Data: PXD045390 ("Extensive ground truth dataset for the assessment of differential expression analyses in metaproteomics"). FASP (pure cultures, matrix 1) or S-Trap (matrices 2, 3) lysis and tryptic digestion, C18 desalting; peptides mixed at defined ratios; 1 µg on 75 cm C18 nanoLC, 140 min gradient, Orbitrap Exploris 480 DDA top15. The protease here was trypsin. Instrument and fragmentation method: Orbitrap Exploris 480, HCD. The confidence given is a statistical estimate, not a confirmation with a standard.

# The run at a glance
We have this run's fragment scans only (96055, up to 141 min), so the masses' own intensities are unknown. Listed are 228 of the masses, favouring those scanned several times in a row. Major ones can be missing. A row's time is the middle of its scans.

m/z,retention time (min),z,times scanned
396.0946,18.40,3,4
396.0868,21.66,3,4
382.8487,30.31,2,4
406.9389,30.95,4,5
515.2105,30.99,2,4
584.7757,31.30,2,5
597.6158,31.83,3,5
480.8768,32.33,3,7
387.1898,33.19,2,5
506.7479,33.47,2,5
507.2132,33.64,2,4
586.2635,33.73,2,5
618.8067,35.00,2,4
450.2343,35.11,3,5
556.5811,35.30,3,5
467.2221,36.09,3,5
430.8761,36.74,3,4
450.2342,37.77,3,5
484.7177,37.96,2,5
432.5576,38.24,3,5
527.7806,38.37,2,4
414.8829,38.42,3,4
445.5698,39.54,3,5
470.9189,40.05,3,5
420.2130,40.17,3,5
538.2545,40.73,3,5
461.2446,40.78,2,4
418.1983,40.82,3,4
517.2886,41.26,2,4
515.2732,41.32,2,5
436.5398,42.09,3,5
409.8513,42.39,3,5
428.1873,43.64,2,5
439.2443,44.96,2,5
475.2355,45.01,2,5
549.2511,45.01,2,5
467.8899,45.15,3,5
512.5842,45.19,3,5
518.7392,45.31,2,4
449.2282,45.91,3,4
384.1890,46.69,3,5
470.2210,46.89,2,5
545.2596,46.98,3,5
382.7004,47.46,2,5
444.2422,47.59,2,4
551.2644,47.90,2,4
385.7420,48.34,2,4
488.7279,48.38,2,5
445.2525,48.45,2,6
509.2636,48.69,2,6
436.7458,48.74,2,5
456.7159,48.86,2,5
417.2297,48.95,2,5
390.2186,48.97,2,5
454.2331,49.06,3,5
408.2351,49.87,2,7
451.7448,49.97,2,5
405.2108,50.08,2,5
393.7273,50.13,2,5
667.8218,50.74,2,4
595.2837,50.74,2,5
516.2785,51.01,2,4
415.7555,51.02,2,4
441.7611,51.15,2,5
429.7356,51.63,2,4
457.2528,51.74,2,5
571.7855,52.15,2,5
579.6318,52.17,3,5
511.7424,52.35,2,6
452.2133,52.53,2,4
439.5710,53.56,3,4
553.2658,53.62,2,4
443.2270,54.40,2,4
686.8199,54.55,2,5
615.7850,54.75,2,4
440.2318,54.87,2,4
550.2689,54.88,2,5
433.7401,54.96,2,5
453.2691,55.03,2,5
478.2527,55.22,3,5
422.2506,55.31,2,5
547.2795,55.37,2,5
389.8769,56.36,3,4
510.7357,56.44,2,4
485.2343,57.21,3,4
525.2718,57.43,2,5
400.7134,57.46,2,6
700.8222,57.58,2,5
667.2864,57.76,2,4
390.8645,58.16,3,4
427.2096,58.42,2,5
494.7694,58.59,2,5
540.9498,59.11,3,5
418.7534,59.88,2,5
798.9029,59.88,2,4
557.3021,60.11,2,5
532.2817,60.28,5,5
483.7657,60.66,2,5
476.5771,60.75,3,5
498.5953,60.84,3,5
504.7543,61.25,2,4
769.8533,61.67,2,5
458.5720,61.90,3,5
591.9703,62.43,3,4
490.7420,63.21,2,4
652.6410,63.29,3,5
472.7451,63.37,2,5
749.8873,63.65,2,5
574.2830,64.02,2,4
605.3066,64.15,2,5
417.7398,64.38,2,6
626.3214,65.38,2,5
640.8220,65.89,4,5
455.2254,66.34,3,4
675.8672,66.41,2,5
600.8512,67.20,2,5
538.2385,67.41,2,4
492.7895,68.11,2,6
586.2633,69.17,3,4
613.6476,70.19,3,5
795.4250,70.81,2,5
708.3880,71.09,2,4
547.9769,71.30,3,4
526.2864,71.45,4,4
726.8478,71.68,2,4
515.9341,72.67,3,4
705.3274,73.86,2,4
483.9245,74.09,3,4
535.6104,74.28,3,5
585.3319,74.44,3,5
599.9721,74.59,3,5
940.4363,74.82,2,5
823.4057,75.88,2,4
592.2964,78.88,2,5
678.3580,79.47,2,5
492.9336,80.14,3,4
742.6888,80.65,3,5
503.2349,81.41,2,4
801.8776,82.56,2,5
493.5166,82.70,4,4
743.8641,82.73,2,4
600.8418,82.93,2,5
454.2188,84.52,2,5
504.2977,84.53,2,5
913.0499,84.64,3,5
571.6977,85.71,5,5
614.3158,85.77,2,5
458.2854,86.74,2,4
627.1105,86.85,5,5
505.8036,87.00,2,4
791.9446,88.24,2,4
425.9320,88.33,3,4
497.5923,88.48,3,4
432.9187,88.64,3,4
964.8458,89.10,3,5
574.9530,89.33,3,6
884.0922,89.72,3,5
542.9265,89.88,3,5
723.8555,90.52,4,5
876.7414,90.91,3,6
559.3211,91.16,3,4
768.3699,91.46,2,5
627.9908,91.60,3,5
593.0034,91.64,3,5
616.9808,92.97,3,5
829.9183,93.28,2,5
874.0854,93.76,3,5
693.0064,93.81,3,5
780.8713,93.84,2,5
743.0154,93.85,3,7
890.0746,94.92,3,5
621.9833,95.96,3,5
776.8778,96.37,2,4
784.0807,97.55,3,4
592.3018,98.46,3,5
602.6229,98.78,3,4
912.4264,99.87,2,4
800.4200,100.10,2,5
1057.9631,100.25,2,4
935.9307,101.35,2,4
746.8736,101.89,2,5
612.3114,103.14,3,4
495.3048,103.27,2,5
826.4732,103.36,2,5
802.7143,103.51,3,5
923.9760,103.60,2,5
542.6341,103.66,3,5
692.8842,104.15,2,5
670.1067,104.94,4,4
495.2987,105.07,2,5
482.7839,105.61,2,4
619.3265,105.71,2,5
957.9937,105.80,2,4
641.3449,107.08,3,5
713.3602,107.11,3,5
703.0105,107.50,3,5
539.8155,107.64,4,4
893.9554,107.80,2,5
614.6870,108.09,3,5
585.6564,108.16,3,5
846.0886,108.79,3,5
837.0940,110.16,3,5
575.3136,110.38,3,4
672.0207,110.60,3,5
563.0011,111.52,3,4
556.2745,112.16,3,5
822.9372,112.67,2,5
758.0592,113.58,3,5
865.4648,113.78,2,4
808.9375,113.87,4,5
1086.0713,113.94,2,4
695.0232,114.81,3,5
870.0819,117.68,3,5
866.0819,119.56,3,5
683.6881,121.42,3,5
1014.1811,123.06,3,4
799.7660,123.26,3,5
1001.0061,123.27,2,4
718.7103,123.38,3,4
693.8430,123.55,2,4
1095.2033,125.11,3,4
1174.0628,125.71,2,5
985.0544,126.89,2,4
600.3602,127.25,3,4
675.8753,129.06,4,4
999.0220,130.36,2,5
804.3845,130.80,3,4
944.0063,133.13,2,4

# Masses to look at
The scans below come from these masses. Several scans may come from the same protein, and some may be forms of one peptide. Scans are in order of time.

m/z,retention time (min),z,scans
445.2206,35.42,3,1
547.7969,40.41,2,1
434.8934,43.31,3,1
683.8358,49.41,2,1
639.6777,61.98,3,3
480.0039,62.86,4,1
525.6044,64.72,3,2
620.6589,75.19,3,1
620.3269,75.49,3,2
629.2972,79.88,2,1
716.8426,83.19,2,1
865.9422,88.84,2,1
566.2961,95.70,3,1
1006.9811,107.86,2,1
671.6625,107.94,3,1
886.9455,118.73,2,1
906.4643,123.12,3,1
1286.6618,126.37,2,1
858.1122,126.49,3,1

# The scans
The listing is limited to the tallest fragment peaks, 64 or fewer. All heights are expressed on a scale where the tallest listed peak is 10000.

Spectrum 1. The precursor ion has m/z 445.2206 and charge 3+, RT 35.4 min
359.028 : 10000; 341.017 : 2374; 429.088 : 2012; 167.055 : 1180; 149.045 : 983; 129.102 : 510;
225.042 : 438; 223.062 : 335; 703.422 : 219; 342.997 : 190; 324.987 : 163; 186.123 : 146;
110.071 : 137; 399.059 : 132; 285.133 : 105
Peptide matches: no confident match

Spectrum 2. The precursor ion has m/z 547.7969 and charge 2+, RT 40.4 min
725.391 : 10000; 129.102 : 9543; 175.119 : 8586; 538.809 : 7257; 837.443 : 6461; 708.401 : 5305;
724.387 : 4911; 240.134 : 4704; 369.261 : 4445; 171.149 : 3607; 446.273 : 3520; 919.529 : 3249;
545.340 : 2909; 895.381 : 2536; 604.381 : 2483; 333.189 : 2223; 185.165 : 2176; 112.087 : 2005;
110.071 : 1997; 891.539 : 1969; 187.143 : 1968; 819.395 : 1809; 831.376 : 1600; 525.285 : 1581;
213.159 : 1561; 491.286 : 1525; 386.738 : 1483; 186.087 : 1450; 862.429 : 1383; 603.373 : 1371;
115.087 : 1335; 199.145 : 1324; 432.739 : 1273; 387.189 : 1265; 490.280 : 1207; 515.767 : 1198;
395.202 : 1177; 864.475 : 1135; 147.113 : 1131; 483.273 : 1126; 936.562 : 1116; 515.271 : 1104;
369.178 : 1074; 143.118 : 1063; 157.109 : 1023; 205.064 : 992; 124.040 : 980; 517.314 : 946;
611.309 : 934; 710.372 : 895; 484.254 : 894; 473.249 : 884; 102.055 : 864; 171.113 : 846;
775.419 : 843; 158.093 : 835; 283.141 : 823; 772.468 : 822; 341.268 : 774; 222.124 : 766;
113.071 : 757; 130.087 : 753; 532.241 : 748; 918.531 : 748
Peptide matches:
1. EKEYVIASR (prob. 0.99)
From: Didpeptide permease component of ABC transporter (dppC, Q1ML79, Rhizobium johnstonii)
Assigned peaks: 175.119 is y1, 837.443 is y7, 708.401 is y6, 240.134 is b2-18, 446.273 is y4, 545.340 is y5, 333.189 is y3, 112.087 is imm. R-17, 387.189 is b3, 483.273 is y8^2, 369.178 is b3-18, 157.109 is y1-18, 102.055 is a1, 158.093 is y1-17, 532.241 is b4-18

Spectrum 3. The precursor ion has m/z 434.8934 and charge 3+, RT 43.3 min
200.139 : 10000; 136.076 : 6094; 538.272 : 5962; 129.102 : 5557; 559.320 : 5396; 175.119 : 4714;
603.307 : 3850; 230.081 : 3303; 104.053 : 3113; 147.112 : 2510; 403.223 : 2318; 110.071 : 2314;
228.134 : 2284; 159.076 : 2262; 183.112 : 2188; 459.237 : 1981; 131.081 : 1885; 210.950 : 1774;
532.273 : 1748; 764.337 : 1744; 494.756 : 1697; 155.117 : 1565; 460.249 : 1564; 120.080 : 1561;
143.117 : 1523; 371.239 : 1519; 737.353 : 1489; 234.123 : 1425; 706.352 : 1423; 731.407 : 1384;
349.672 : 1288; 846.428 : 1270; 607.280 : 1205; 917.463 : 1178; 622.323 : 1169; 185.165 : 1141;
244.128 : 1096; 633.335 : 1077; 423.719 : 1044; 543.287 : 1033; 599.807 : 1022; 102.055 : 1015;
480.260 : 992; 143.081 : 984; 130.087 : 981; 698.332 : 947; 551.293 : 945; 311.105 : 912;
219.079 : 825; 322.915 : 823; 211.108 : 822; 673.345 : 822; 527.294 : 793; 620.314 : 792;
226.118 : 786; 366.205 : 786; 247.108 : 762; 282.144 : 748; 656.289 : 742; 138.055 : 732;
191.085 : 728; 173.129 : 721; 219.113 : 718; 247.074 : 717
Peptide matches:
1. NLSAADKAELDR (prob. 0.99)
From: MarR family transcriptional regulator (RL0284, Q1MMM8, Rhizobium johnstonii)
Assigned peaks: 200.139 is a2, 538.272 is y10^2, 175.119 is y1, 603.307 is y5, 228.134 is b2, 459.237 is y8^2, 532.273 is y4, 494.756 is y9^2, 731.407 is y6, 846.428 is y7, 917.463 is y8, 423.719 is y7^2, 102.055 is imm. E, 211.108 is b2-17, 366.205 is y6^2

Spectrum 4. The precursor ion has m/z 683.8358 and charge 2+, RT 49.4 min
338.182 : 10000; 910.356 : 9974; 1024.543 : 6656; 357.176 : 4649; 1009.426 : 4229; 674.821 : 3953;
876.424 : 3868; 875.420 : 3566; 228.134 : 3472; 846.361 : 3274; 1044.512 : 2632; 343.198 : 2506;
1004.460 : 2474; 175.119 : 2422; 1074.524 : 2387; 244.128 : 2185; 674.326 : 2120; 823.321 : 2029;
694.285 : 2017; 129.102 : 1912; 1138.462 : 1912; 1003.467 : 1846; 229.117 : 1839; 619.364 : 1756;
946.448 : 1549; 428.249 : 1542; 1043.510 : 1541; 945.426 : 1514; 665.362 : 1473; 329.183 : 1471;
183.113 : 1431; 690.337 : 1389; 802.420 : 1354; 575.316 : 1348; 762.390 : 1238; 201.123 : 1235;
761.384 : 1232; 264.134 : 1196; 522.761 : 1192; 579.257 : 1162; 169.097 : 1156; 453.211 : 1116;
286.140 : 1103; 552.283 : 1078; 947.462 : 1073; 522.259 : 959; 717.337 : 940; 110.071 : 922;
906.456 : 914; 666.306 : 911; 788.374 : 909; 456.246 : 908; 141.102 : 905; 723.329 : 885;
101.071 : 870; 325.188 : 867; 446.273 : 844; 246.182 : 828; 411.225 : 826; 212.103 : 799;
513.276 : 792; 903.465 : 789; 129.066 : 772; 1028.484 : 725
Peptide matches: unassigned
Seems to contain ions of: NREIM[Oxidation]GATNPANADEGTIR/3 at m/z 682.66, with 175.119 is y1, 446.273 is y4, 513.276 is b4, 575.316 is y5, 690.337 is y6, 717.337 is b6, 761.384 is y7, 788.374 is b7, 875.420 is y8, 1003.467 is b9, 1043.510 is y10

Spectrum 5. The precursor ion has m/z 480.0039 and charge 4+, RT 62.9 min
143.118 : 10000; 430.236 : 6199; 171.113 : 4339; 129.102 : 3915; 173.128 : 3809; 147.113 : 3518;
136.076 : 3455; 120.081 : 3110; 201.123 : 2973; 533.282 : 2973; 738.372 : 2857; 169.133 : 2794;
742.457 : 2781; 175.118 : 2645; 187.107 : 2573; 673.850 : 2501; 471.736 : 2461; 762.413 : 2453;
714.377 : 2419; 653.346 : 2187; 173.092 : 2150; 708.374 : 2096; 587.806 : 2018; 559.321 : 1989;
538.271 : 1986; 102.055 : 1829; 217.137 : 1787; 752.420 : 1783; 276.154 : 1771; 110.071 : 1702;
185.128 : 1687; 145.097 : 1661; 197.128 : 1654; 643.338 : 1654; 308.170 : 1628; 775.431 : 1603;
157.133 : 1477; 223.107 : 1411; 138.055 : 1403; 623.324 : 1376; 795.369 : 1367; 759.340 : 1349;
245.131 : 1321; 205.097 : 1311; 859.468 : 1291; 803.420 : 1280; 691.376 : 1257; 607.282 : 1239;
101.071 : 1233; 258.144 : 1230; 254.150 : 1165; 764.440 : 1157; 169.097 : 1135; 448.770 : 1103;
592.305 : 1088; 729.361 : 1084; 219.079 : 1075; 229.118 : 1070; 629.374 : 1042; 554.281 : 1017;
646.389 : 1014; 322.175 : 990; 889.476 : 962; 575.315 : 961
Peptide matches:
1. GLATVETAVDAHVVNQHR (prob. 0.99)
From: MarR family transcriptional regulator (RL0284, Q1MMM8, Rhizobium johnstonii)
Assigned peaks: 143.118 is a2, 171.113 is b2, 738.372 is y13^2, 175.118 is y1, 673.850 is y12^2, 653.346 is y5, 587.806 is y10^2, 538.271 is y9^2, 102.055 is imm. E, 752.420 is y6, 110.071 is imm. H, 308.170 is AHV internal, 623.324 is y11^2, 803.420 is b16^2, 101.071 is imm. Q, 729.361 is y13-18^2, 554.281 is y4, 889.476 is y7
Probable second peptide in the scan: VPAVSAWTK/2 at m/z 479.77, with 147.113 is y1, 197.128 is b2, 592.305 is y5, 691.376 is y6, 762.413 is y7, 859.468 is y8

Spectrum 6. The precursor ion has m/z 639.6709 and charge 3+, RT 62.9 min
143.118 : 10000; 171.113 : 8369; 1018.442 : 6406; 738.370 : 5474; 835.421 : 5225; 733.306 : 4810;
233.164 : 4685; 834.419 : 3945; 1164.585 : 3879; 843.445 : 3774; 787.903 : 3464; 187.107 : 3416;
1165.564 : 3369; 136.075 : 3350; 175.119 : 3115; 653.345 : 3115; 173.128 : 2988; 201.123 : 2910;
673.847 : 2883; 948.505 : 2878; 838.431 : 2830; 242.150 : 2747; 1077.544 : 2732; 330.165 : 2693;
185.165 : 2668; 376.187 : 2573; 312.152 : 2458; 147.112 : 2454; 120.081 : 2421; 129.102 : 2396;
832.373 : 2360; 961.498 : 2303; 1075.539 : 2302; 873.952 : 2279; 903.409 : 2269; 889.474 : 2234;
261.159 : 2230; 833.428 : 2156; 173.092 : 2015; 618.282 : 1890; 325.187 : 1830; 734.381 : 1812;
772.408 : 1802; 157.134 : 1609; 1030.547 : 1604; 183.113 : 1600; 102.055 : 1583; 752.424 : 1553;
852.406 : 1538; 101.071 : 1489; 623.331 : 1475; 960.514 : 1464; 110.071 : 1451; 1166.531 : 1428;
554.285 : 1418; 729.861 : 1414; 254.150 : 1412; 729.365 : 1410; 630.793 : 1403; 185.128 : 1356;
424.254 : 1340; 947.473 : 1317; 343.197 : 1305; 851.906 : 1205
The same neutral mass as scan 5, in a different charge state and at about the same time. Shared peaks include scan 5's y1, y4, y5, y6, y7, y11^2, y12^2 and y13^2.
Peptide matches:
1. GLATVETAVDAHVVNQHR (prob. 0.99)
From: MarR family transcriptional regulator (RL0284, Q1MMM8, Rhizobium johnstonii)
Assigned peaks: 143.118 is a2, 171.113 is b2, 738.370 is y13^2, 787.903 is y14^2, 1165.564 is b12, 175.119 is y1, 653.345 is y5, 673.847 is y12^2, 838.431 is y15^2, 242.150 is b3, 330.165 is TVE internal, 312.152 is TVE-18 internal, 1075.539 is y9, 873.952 is y16^2, 889.474 is y7, 325.187 is b4-18, 102.055 is imm. E, 752.424 is y6, 101.071 is imm. Q, 623.331 is y11^2, 960.514 is y8, 110.071 is imm. H, 554.285 is y4, 729.861 is y13-17^2, 729.365 is y13-18^2, 424.254 is b5-18, 343.197 is b4

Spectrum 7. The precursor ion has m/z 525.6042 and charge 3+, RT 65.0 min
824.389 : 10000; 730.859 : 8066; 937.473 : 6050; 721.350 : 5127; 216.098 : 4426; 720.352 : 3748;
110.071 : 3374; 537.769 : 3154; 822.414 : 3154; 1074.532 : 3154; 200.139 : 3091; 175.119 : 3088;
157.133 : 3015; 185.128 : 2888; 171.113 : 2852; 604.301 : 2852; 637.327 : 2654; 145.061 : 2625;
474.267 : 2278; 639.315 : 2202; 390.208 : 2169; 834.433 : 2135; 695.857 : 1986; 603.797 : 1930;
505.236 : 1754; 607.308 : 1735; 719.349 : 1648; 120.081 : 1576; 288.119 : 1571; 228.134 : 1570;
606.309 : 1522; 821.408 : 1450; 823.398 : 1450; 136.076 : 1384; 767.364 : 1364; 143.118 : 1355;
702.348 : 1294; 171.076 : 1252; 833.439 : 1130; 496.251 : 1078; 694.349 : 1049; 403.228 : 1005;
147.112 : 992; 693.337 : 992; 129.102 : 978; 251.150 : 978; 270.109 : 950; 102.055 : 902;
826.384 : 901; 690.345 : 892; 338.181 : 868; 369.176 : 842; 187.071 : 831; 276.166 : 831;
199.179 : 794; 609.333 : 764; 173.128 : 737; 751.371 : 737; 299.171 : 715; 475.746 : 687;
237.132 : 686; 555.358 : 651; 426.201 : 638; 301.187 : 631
Peptide matches: not identified
Seems to contain ions of: IGETVHLGYVDQSR/3 at m/z 525.27, with 171.113 is b2, 175.119 is y1, 390.208 is y3, 505.236 is y4, 604.301 is y5, 637.327 is b6, 767.364 is y6, 824.389 is y7, 937.473 is y8, 1074.532 is y9

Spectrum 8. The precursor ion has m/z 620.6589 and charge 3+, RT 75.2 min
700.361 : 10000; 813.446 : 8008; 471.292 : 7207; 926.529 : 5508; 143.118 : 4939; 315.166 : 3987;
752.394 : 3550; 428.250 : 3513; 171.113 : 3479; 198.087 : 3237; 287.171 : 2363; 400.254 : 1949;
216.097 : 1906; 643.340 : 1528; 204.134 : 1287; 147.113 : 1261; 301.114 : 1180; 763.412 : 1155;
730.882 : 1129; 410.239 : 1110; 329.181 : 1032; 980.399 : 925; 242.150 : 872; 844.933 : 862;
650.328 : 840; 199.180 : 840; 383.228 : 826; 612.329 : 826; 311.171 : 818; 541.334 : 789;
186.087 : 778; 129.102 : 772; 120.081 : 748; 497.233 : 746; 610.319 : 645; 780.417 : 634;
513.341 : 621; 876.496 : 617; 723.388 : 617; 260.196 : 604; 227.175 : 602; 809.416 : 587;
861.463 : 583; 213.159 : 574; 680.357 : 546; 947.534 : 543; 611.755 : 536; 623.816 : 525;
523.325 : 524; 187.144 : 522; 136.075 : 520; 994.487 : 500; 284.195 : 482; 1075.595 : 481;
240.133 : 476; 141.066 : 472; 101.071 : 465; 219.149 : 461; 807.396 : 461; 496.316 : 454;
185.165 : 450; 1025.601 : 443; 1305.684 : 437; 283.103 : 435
Peptide matches:
1. AVANPTTEQAILSEMRK via the M+1 peak (prob. 0.98)
From: Heme A synthase (ctaA, Q1MIP9, Rhizobium johnstonii)
Assigned peaks: 143.118 is a2, 752.394 is y13^2, 171.113 is b2, 147.113 is y1, 763.412 is y6, 242.150 is b3, 844.933 is y15^2, 650.328 is y5, 129.102 is y1-18, 876.496 is y7, 809.416 is y14^2, 947.534 is y8, 1075.595 is y9, 101.071 is imm. Q, 1305.684 is y11

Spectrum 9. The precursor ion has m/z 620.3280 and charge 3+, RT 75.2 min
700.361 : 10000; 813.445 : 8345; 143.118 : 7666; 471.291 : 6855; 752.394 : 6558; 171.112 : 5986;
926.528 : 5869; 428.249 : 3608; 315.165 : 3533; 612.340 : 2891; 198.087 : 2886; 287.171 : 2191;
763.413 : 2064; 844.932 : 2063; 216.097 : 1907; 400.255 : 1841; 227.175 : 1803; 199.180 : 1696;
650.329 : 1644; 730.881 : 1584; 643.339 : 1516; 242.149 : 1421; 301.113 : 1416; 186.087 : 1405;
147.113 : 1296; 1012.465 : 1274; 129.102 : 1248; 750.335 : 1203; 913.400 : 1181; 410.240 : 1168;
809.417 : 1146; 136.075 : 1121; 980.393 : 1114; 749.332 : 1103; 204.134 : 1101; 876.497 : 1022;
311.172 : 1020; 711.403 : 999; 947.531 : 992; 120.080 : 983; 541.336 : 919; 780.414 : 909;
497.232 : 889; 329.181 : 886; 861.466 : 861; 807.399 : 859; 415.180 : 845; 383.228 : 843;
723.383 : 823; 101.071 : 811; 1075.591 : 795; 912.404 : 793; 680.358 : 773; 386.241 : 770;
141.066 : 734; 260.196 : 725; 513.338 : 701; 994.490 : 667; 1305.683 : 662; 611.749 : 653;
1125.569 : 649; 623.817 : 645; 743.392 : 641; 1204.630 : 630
Peptide matches:
1. AVANPTTEQAILSEMRK (prob. 0.99)
From: Heme A synthase (ctaA, Q1MIP9, Rhizobium johnstonii)
Assigned peaks: 143.118 is a2, 752.394 is y13^2, 171.112 is b2, 763.413 is y6, 844.932 is y15^2, 650.329 is y5, 242.149 is b3, 147.113 is y1, 129.102 is y1-18, 809.417 is y14^2, 876.497 is y7, 947.531 is y8, 101.071 is imm. Q, 1075.591 is y9, 1305.683 is y11, 743.392 is y13-18^2, 1204.630 is y10
Probable second peptide in the scan: GSAVLIGGDPGIGK/2 at m/z 620.85, with 204.134 is y2, 216.097 is b3, 315.165 is b4, 428.249 is b5, 471.291 is y5, 541.336 is b6, 643.339 is y7, 700.361 is y8, 813.445 is y9, 926.528 is y10

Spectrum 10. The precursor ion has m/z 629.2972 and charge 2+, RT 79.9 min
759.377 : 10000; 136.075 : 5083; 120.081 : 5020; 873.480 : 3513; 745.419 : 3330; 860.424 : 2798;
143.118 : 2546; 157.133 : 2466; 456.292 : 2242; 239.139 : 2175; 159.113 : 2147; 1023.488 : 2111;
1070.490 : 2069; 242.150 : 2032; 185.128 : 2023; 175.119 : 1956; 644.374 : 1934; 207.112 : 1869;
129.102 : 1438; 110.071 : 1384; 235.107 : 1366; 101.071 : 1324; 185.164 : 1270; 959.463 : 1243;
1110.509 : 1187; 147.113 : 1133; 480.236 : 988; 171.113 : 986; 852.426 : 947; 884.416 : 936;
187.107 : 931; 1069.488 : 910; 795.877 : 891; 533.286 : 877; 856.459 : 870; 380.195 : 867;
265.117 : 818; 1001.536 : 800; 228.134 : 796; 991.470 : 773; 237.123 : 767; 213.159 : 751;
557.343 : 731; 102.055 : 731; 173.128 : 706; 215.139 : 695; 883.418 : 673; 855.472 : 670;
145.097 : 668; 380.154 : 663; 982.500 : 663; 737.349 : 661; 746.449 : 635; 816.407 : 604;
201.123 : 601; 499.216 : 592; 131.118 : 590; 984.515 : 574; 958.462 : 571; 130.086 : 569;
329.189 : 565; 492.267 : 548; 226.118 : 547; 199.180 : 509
Peptide matches:
1. FSYTPETWAR (prob. 0.99)
From: GYD domain-containing protein (RL2480, Q1MGF4, Rhizobium johnstonii)
Assigned peaks: 759.377 is y6, 136.075 is imm. Y, 120.081 is imm. F, 860.424 is y7, 1023.488 is y8, 175.119 is y1, 207.112 is a2, 235.107 is b2, 1110.509 is y9, 533.286 is y4, 380.195 is y6^2, 102.055 is imm. E, 380.154 is b3-18, 499.216 is b4

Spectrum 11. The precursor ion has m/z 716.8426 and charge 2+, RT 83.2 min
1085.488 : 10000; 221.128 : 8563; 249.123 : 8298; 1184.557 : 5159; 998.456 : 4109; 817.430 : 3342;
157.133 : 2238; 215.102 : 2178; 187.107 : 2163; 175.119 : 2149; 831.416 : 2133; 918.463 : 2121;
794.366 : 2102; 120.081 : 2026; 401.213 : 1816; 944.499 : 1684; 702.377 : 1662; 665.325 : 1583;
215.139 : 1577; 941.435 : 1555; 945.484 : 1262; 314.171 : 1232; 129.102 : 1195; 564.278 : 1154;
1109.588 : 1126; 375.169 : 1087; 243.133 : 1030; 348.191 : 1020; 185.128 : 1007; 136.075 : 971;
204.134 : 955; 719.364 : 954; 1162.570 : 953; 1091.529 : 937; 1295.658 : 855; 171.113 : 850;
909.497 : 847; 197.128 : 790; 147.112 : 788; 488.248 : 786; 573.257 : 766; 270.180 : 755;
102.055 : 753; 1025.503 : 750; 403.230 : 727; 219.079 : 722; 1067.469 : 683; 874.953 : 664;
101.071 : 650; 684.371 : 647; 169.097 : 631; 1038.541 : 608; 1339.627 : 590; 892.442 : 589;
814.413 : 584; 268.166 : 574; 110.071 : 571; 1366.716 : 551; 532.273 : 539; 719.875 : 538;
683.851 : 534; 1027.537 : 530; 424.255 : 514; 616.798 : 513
Peptide matches:
1. TFVSGFETYPER (prob. 0.99)
From: Type II toxin-antitoxin system RelE/ParE family toxin (pRL120720, Q1M397, Rhizobium johnstonii)
Assigned peaks: 1085.488 is y9, 221.128 is a2, 249.123 is b2, 1184.557 is y10, 998.456 is y8, 187.107 is VS internal, 175.119 is y1, 794.366 is y6, 120.081 is imm. F, 401.213 is y3, 665.325 is y5, 941.435 is y7, 564.278 is y4, 348.191 is b3, 136.075 is imm. Y, 102.055 is imm. E, 1067.469 is y9-18, 169.097 is VS-18 internal
Probable second peptide in the scan: IGVAM[Oxidation]IEGLEAQGK/2 at m/z 716.38, with 147.112 is y1, 171.113 is b2, 204.134 is y2, 270.180 is b3, 403.230 is y4, 532.273 is y5, 702.377 is y7, 831.416 is y8, 944.499 is y9, 1162.570 is y11

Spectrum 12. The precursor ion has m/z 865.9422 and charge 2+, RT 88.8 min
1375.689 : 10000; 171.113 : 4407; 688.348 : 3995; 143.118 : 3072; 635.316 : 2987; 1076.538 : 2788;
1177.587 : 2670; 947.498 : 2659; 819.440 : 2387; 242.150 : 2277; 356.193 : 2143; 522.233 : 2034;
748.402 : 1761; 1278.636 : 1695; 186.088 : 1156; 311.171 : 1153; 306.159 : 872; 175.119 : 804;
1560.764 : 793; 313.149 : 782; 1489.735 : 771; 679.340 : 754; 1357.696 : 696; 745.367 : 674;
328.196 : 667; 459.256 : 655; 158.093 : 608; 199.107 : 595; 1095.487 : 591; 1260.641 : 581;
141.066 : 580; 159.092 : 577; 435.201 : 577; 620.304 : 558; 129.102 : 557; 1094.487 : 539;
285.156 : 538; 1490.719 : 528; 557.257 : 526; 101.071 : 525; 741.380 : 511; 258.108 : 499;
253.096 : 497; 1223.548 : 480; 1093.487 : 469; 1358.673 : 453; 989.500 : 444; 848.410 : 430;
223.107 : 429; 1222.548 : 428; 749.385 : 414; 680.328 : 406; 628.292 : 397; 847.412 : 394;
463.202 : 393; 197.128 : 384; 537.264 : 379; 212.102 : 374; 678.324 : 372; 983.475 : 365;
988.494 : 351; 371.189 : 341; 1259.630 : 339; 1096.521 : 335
Relative to scan 9, the neutral mass is about 128.09 Da lighter. Shared peaks include scan 9's b2 and b3. Moved by the same mass: that scan's y5 to 522.233 (y4 here), y6 to 635.316 (y5 here), y7 to 748.402 (y6 here), y8 to 819.440 (y7 here), y9 to 947.498 (y8 here).
Peptide matches:
1. AVANPTTEQAILSEMR (prob. 0.99)
From: Heme A synthase (ctaA, Q1MIP9, Rhizobium johnstonii)
Assigned peaks: 1375.689 is y12, 171.113 is b2, 688.348 is y12^2, 143.118 is a2, 635.316 is y5, 1076.538 is y9, 1177.587 is y10, 947.498 is y8, 819.440 is y7, 242.150 is b3, 356.193 is b4, 522.233 is y4, 748.402 is y6, 1278.636 is y11, 186.088 is AN internal, 306.159 is y2, 175.119 is y1, 1560.764 is y14, 313.149 is NPT internal, 1489.735 is y13, 679.340 is y12-18^2, 745.367 is y13^2, 328.196 is a4, 158.093 is y1-17, 199.107 is PT internal, 435.201 is y3, 285.156 is VAN internal, 557.257 is PTTEQ internal, 101.071 is imm. Q, 258.108 is EQ internal, 1358.673 is y12-17, 628.292 is PTTEQA internal, 537.264 is b6-17, 212.102 is NP internal, 983.475 is b10

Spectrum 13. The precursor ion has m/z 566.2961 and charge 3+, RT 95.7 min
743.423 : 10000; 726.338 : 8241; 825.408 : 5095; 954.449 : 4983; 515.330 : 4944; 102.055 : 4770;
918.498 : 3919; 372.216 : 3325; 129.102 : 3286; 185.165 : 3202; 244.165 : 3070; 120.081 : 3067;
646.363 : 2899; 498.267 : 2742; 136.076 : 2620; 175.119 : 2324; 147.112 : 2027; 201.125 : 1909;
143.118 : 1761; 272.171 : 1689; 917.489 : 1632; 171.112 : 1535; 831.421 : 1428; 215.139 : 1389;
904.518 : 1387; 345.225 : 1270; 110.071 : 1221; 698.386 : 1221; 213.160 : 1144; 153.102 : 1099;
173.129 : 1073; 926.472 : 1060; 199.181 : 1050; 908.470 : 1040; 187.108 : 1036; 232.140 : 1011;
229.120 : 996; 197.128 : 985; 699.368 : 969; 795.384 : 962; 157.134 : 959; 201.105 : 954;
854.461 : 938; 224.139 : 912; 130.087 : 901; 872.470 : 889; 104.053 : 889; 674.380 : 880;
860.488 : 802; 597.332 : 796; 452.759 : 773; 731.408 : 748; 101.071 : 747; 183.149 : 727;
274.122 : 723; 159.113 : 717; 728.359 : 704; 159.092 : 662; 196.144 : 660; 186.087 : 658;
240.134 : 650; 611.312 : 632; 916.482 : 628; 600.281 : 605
Peptide matches:
1. ERPDLDVEPMGILGR (prob. 0.70)
2. ERPDLDVEPMGLLGR (prob. 0.25)
These differ only by I and L, which have the same mass.
From: MarR family transcriptional regulator (RL0284, Q1MMM8, Rhizobium johnstonii)
Assigned peaks, assuming the first: 743.423 is y7, 726.338 is b6, 825.408 is b7, 954.449 is b8, 515.330 is y5, 102.055 is a1, 372.216 is y7^2, 646.363 is y6, 175.119 is y1, 201.125 is DL-28 internal, 143.118 is GI-28 internal, 171.112 is GI internal, 345.225 is y3, 232.140 is y2, 229.120 is DL internal, 854.461 is y8-18, 872.470 is y8, 104.053 is imm. M, 611.312 is b5

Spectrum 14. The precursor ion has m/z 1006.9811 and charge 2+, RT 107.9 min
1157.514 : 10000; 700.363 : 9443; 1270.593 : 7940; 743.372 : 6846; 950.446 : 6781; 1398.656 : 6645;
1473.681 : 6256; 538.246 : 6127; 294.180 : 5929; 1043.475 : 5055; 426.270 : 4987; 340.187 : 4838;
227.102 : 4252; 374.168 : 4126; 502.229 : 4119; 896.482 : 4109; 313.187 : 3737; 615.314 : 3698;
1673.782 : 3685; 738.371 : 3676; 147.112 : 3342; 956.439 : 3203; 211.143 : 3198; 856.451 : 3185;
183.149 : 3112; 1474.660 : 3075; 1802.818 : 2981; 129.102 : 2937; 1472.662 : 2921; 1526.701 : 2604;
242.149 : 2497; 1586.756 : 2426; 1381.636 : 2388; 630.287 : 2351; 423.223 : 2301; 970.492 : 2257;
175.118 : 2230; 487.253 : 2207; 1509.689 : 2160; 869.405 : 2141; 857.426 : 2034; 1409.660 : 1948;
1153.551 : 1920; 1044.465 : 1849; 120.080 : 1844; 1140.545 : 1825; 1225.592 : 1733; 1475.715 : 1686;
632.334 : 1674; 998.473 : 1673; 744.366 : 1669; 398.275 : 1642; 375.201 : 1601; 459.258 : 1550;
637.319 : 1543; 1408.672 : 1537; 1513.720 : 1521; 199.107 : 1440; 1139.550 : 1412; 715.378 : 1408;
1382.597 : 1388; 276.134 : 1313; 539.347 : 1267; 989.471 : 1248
Peptide matches:
1. IPEFQQLNSSMTVDEFK (prob. 0.99)
From: Heme A synthase (ctaA, Q1MIP9, Rhizobium johnstonii)
Assigned peaks: 1157.514 is y10, 1270.593 is y11, 743.372 is b6, 950.446 is y16^2, 1398.656 is y12, 538.246 is y4, 294.180 is y2, 1043.475 is y9, 340.187 is b3, 227.102 is PE internal, 374.168 is PEF internal, 502.229 is PEFQ internal, 615.314 is b5, 1673.782 is y14, 738.371 is y6, 147.112 is y1, 956.439 is y8, 211.143 is b2, 856.451 is b7, 183.149 is a2, 1802.818 is y15, 129.102 is y1-18, 1526.701 is y13, 242.149 is QL internal, 1381.636 is y12-17, 630.287 is PEFQQ internal, 423.223 is y3, 970.492 is b8, 487.253 is b4, 1509.689 is y13-17, 869.405 is y7, 120.080 is imm. F, 1475.715 is b13, 998.473 is precursor-17^2, 459.258 is a4, 637.319 is y5, 199.107 is PE-28 internal, 715.378 is a6, 276.134 is FQ internal

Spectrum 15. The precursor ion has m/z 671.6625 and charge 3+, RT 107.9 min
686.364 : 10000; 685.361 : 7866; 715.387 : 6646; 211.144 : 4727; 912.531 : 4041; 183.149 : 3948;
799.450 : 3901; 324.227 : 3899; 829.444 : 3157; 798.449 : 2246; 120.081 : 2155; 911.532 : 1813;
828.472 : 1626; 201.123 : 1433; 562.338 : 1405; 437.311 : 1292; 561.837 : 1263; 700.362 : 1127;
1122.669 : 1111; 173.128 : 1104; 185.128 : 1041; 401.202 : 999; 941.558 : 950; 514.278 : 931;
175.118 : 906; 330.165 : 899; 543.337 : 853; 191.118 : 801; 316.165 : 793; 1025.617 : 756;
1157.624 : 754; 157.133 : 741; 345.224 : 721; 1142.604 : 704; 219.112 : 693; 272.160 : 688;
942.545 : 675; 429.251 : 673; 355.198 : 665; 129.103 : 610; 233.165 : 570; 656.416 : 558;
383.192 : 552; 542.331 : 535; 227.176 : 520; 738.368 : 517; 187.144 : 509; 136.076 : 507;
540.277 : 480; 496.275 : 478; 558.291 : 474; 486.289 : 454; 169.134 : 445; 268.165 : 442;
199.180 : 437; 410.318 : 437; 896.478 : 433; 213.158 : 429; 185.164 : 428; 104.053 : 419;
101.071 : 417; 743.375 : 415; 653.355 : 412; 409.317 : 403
The same neutral mass as scan 14, in a different charge state and at about the same time. Recurring here: that scan's b2, b6 and y6.
Peptide matches:
1. IPEFQQLNSSMTVDEFK (prob. 0.60)
From: Heme A synthase (ctaA, Q1MIP9, Rhizobium johnstonii), if the peptide is right
Assigned peaks: 211.144 is b2, 183.149 is a2, 120.081 is imm. F, 129.103 is y1-18, 738.368 is y6, 104.053 is imm. M, 101.071 is imm. Q, 743.375 is b6
Probable second peptide in the scan: FAPIILPGADVAR/2 at m/z 670.39, with 175.118 is y1, 219.112 is b2, 316.165 is b3, 345.224 is y3, 429.251 is b4, 542.331 is b5, 685.361 is y7, 798.449 is y8, 911.532 is y9

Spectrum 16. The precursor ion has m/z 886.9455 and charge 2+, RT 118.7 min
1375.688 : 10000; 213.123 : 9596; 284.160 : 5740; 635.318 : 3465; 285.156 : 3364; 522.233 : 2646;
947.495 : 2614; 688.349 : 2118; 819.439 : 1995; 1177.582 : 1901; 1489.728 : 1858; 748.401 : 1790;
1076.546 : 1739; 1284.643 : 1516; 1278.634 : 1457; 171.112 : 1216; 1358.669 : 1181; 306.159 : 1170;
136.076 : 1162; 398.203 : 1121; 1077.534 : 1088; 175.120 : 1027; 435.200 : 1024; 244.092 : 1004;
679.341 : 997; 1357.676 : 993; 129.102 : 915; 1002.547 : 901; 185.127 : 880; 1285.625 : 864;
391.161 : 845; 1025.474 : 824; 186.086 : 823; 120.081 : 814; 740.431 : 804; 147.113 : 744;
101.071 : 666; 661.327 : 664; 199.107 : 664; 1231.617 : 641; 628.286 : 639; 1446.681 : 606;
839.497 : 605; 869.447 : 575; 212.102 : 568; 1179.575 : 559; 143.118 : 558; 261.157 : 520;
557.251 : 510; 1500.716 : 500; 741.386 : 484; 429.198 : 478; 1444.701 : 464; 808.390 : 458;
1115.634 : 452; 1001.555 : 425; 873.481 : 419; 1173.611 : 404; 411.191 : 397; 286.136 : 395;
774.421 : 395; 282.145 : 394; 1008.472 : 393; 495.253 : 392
Relative to scan 12, the neutral mass is about 42.01 Da heavier. Recurring here: scan 12's y7, y8, y9, y10, y11, y12, y12^2 and y13. Moved by the same mass: scan 12's b2 to 213.123, b3 to 284.160, b4 to 398.203.
Peptide matches:
1. [Acetyl]-AVANPTTEQAILSEMR (prob. 0.99)
From: Heme A synthase (ctaA, Q1MIP9, Rhizobium johnstonii)
Assigned peaks: 1375.688 is y12, 213.123 is b2, 284.160 is b3, 635.318 is y5, 285.156 is VAN internal, 522.233 is y4, 947.495 is y8, 688.349 is y12^2, 819.439 is y7, 1177.582 is y10, 1489.728 is y13, 748.401 is y6, 1076.546 is y9, 1278.634 is y11, 171.112 is VA internal, 1358.669 is y12-17, 306.159 is y2, 398.203 is b4, 175.120 is y1, 435.200 is y3, 679.341 is b7-18, 1357.676 is y12-18, 185.127 is a2, 186.086 is AN internal, 101.071 is imm. Q, 199.107 is PT internal, 212.102 is NP internal, 143.118 is VA-28 internal, 557.251 is PTTEQ internal, 429.198 is PTTE internal, 808.390 is b8-18, 495.253 is b5

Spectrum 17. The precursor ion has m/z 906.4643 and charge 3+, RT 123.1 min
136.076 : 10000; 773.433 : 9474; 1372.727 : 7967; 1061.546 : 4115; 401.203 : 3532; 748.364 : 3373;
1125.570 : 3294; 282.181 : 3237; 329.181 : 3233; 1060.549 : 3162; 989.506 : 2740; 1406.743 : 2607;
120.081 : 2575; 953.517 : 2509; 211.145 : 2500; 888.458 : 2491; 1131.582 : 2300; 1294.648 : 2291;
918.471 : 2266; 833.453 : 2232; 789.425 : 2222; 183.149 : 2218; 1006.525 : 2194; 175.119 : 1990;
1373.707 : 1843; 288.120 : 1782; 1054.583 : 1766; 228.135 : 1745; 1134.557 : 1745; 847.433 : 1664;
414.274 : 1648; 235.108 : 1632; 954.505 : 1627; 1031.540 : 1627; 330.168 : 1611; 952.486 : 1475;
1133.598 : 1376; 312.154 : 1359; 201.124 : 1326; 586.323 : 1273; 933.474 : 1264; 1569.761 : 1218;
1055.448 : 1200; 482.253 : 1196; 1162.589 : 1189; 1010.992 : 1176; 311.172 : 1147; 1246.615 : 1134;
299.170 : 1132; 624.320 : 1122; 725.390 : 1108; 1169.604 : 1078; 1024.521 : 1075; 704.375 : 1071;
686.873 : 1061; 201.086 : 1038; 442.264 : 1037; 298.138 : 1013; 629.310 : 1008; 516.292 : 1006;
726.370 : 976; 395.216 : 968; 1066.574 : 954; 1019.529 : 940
Peptide matches: no confident match

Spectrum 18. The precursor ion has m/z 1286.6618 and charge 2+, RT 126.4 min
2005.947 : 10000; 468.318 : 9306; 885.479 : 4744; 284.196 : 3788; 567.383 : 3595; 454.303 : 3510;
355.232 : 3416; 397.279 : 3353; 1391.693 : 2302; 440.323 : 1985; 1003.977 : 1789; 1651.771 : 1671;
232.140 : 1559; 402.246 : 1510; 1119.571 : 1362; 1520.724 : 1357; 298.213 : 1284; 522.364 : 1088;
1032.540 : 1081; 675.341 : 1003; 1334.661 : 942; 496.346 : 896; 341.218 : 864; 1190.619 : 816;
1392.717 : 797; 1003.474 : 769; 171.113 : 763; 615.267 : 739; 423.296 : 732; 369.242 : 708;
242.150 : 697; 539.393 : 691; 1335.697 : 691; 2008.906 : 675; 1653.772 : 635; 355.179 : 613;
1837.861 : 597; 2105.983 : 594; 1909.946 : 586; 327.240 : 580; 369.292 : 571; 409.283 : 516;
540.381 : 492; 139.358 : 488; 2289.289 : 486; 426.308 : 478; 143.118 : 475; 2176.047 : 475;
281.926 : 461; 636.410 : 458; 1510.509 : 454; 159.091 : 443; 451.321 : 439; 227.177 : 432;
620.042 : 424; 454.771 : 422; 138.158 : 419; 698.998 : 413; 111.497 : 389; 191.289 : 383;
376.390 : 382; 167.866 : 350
Peptide matches:
1. AVLLAVPAWMEGGSASFPLGTDAVGR (prob. 0.99)
From: Didpeptide permease component of ABC transporter (dppC, Q1ML79, Rhizobium johnstonii)
Assigned peaks: 2005.947 is y20, 468.318 is b5, 885.479 is y9, 284.196 is b3, 567.383 is b6, 397.279 is b4, 1391.693 is y15, 440.323 is a5, 1003.977 is y20^2 M+1, 1651.771 is y17, 232.140 is y2, 402.246 is y4, 1119.571 is y11, 1520.724 is y16, 298.213 is LLA internal, 1032.540 is y10, 675.341 is y7, 1334.661 is y14, 1190.619 is y12, 1003.474 is y20^2, 171.113 is b2, 539.393 is a6, 1837.861 is y18, 143.118 is a2, 2176.047 is y22, 159.091 is imm. W, 227.177 is LL internal

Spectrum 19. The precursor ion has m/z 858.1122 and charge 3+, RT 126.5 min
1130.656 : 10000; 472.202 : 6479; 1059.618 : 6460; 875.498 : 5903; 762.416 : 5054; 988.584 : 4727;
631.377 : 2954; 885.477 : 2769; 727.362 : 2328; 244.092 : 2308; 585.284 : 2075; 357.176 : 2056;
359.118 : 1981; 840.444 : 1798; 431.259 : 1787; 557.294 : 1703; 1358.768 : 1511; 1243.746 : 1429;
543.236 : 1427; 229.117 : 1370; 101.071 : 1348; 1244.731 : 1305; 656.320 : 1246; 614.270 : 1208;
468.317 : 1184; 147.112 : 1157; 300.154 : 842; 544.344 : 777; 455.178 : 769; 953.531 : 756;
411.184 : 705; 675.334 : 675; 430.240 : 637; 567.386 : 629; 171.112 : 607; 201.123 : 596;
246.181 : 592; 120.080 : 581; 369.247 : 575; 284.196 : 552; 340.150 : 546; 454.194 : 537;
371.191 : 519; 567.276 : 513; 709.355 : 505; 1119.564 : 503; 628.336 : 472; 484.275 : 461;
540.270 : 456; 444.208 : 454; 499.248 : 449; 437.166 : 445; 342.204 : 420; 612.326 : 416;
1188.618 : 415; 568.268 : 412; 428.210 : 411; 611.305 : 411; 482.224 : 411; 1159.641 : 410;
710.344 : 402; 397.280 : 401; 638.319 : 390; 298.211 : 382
The same neutral mass as scan 18, in a different charge state and at about the same time. The peaks in common include scan 18's b2, b3, b4, b5, b6, y7 and y9.
Peptide matches:
1. AVLLAVPAWMEGGSASFPLGTDAVGR (prob. 0.90)
From: Didpeptide permease component of ABC transporter (dppC, Q1ML79, Rhizobium johnstonii)
Assigned peaks: 885.477 is y9, 468.317 is b5, 675.334 is y7, 567.386 is b6, 171.112 is b2, 120.080 is imm. F, 284.196 is b3, 397.280 is b4
Probable second peptide in the scan: LDQDIAALLMSINAVK/2 at m/z 857.97, with 147.112 is y1, 229.117 is b2, 246.181 is y2, 357.176 is b3, 431.259 is y4, 472.202 is b4, 544.344 is y5, 585.284 is b5, 631.377 is y6, 656.320 is b6, 727.362 is b7, 762.416 is y7, 840.444 is b8, 875.498 is y8, 953.531 is b9, 988.584 is y9, 1059.618 is y10, 1130.656 is y11, 1243.746 is y12, 1358.768 is y13

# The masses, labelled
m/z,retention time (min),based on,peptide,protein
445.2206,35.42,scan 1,unassigned,-
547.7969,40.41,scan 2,EKEYVIASR,dppC
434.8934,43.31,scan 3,NLSAADKAELDR,MarR family transcriptional regulator (Q1MMM8)
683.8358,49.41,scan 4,unassigned,-
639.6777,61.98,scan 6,GLATVETAVDAHVVNQHR,MarR family transcriptional regulator (Q1MMM8)
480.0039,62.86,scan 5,GLATVETAVDAHVVNQHR,MarR family transcriptional regulator (Q1MMM8)
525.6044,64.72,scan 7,unassigned,-
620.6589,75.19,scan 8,AVANPTTEQAILSEMRK via the M+1 peak,ctaA
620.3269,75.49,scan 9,AVANPTTEQAILSEMRK,ctaA
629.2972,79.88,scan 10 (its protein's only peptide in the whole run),FSYTPETWAR,GYD domain-containing protein (Q1MGF4) (rests on one peptide)
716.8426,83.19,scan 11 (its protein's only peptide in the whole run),TFVSGFETYPER,Type II toxin-antitoxin system RelE/ParE family toxin (Q1M397) (rests on one peptide)
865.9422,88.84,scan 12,AVANPTTEQAILSEMR,ctaA
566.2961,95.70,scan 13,ERPDLDVEPMGILGR (I or L uncertain),MarR family transcriptional regulator (Q1MMM8)
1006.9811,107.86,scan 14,IPEFQQLNSSMTVDEFK,ctaA
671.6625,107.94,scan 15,IPEFQQLNSSMTVDEFK (uncertain),"ctaA, if the peptide is right"
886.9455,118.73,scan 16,[Acetyl]-AVANPTTEQAILSEMR,ctaA
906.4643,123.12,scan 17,unassigned,-
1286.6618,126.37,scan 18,AVLLAVPAWMEGGSASFPLGTDAVGR,dppC
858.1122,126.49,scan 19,AVLLAVPAWMEGGSASFPLGTDAVGR,dppC

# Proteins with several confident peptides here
- Scans 2, 18 and 19: 2 peptides of Didpeptide permease component of ABC transporter (dppC, Q1ML79, Rhizobium johnstonii). These scans cover residues 58-83 and 184-192 of its 296 residues.
- Scans 3, 5, 6 and 13: 3 peptides of MarR family transcriptional regulator (RL0284, Q1MMM8, Rhizobium johnstonii). These scans cover residues 20-34, 124-141 and 145-156 of its 166 residues.
- Scans 8, 9, 12, 14 and 16: 3 peptides of Heme A synthase (ctaA, Q1MIP9, Rhizobium johnstonii). These scans cover residues 2-18 and 84-100 of its 367 residues. Scan 15 may belong here too.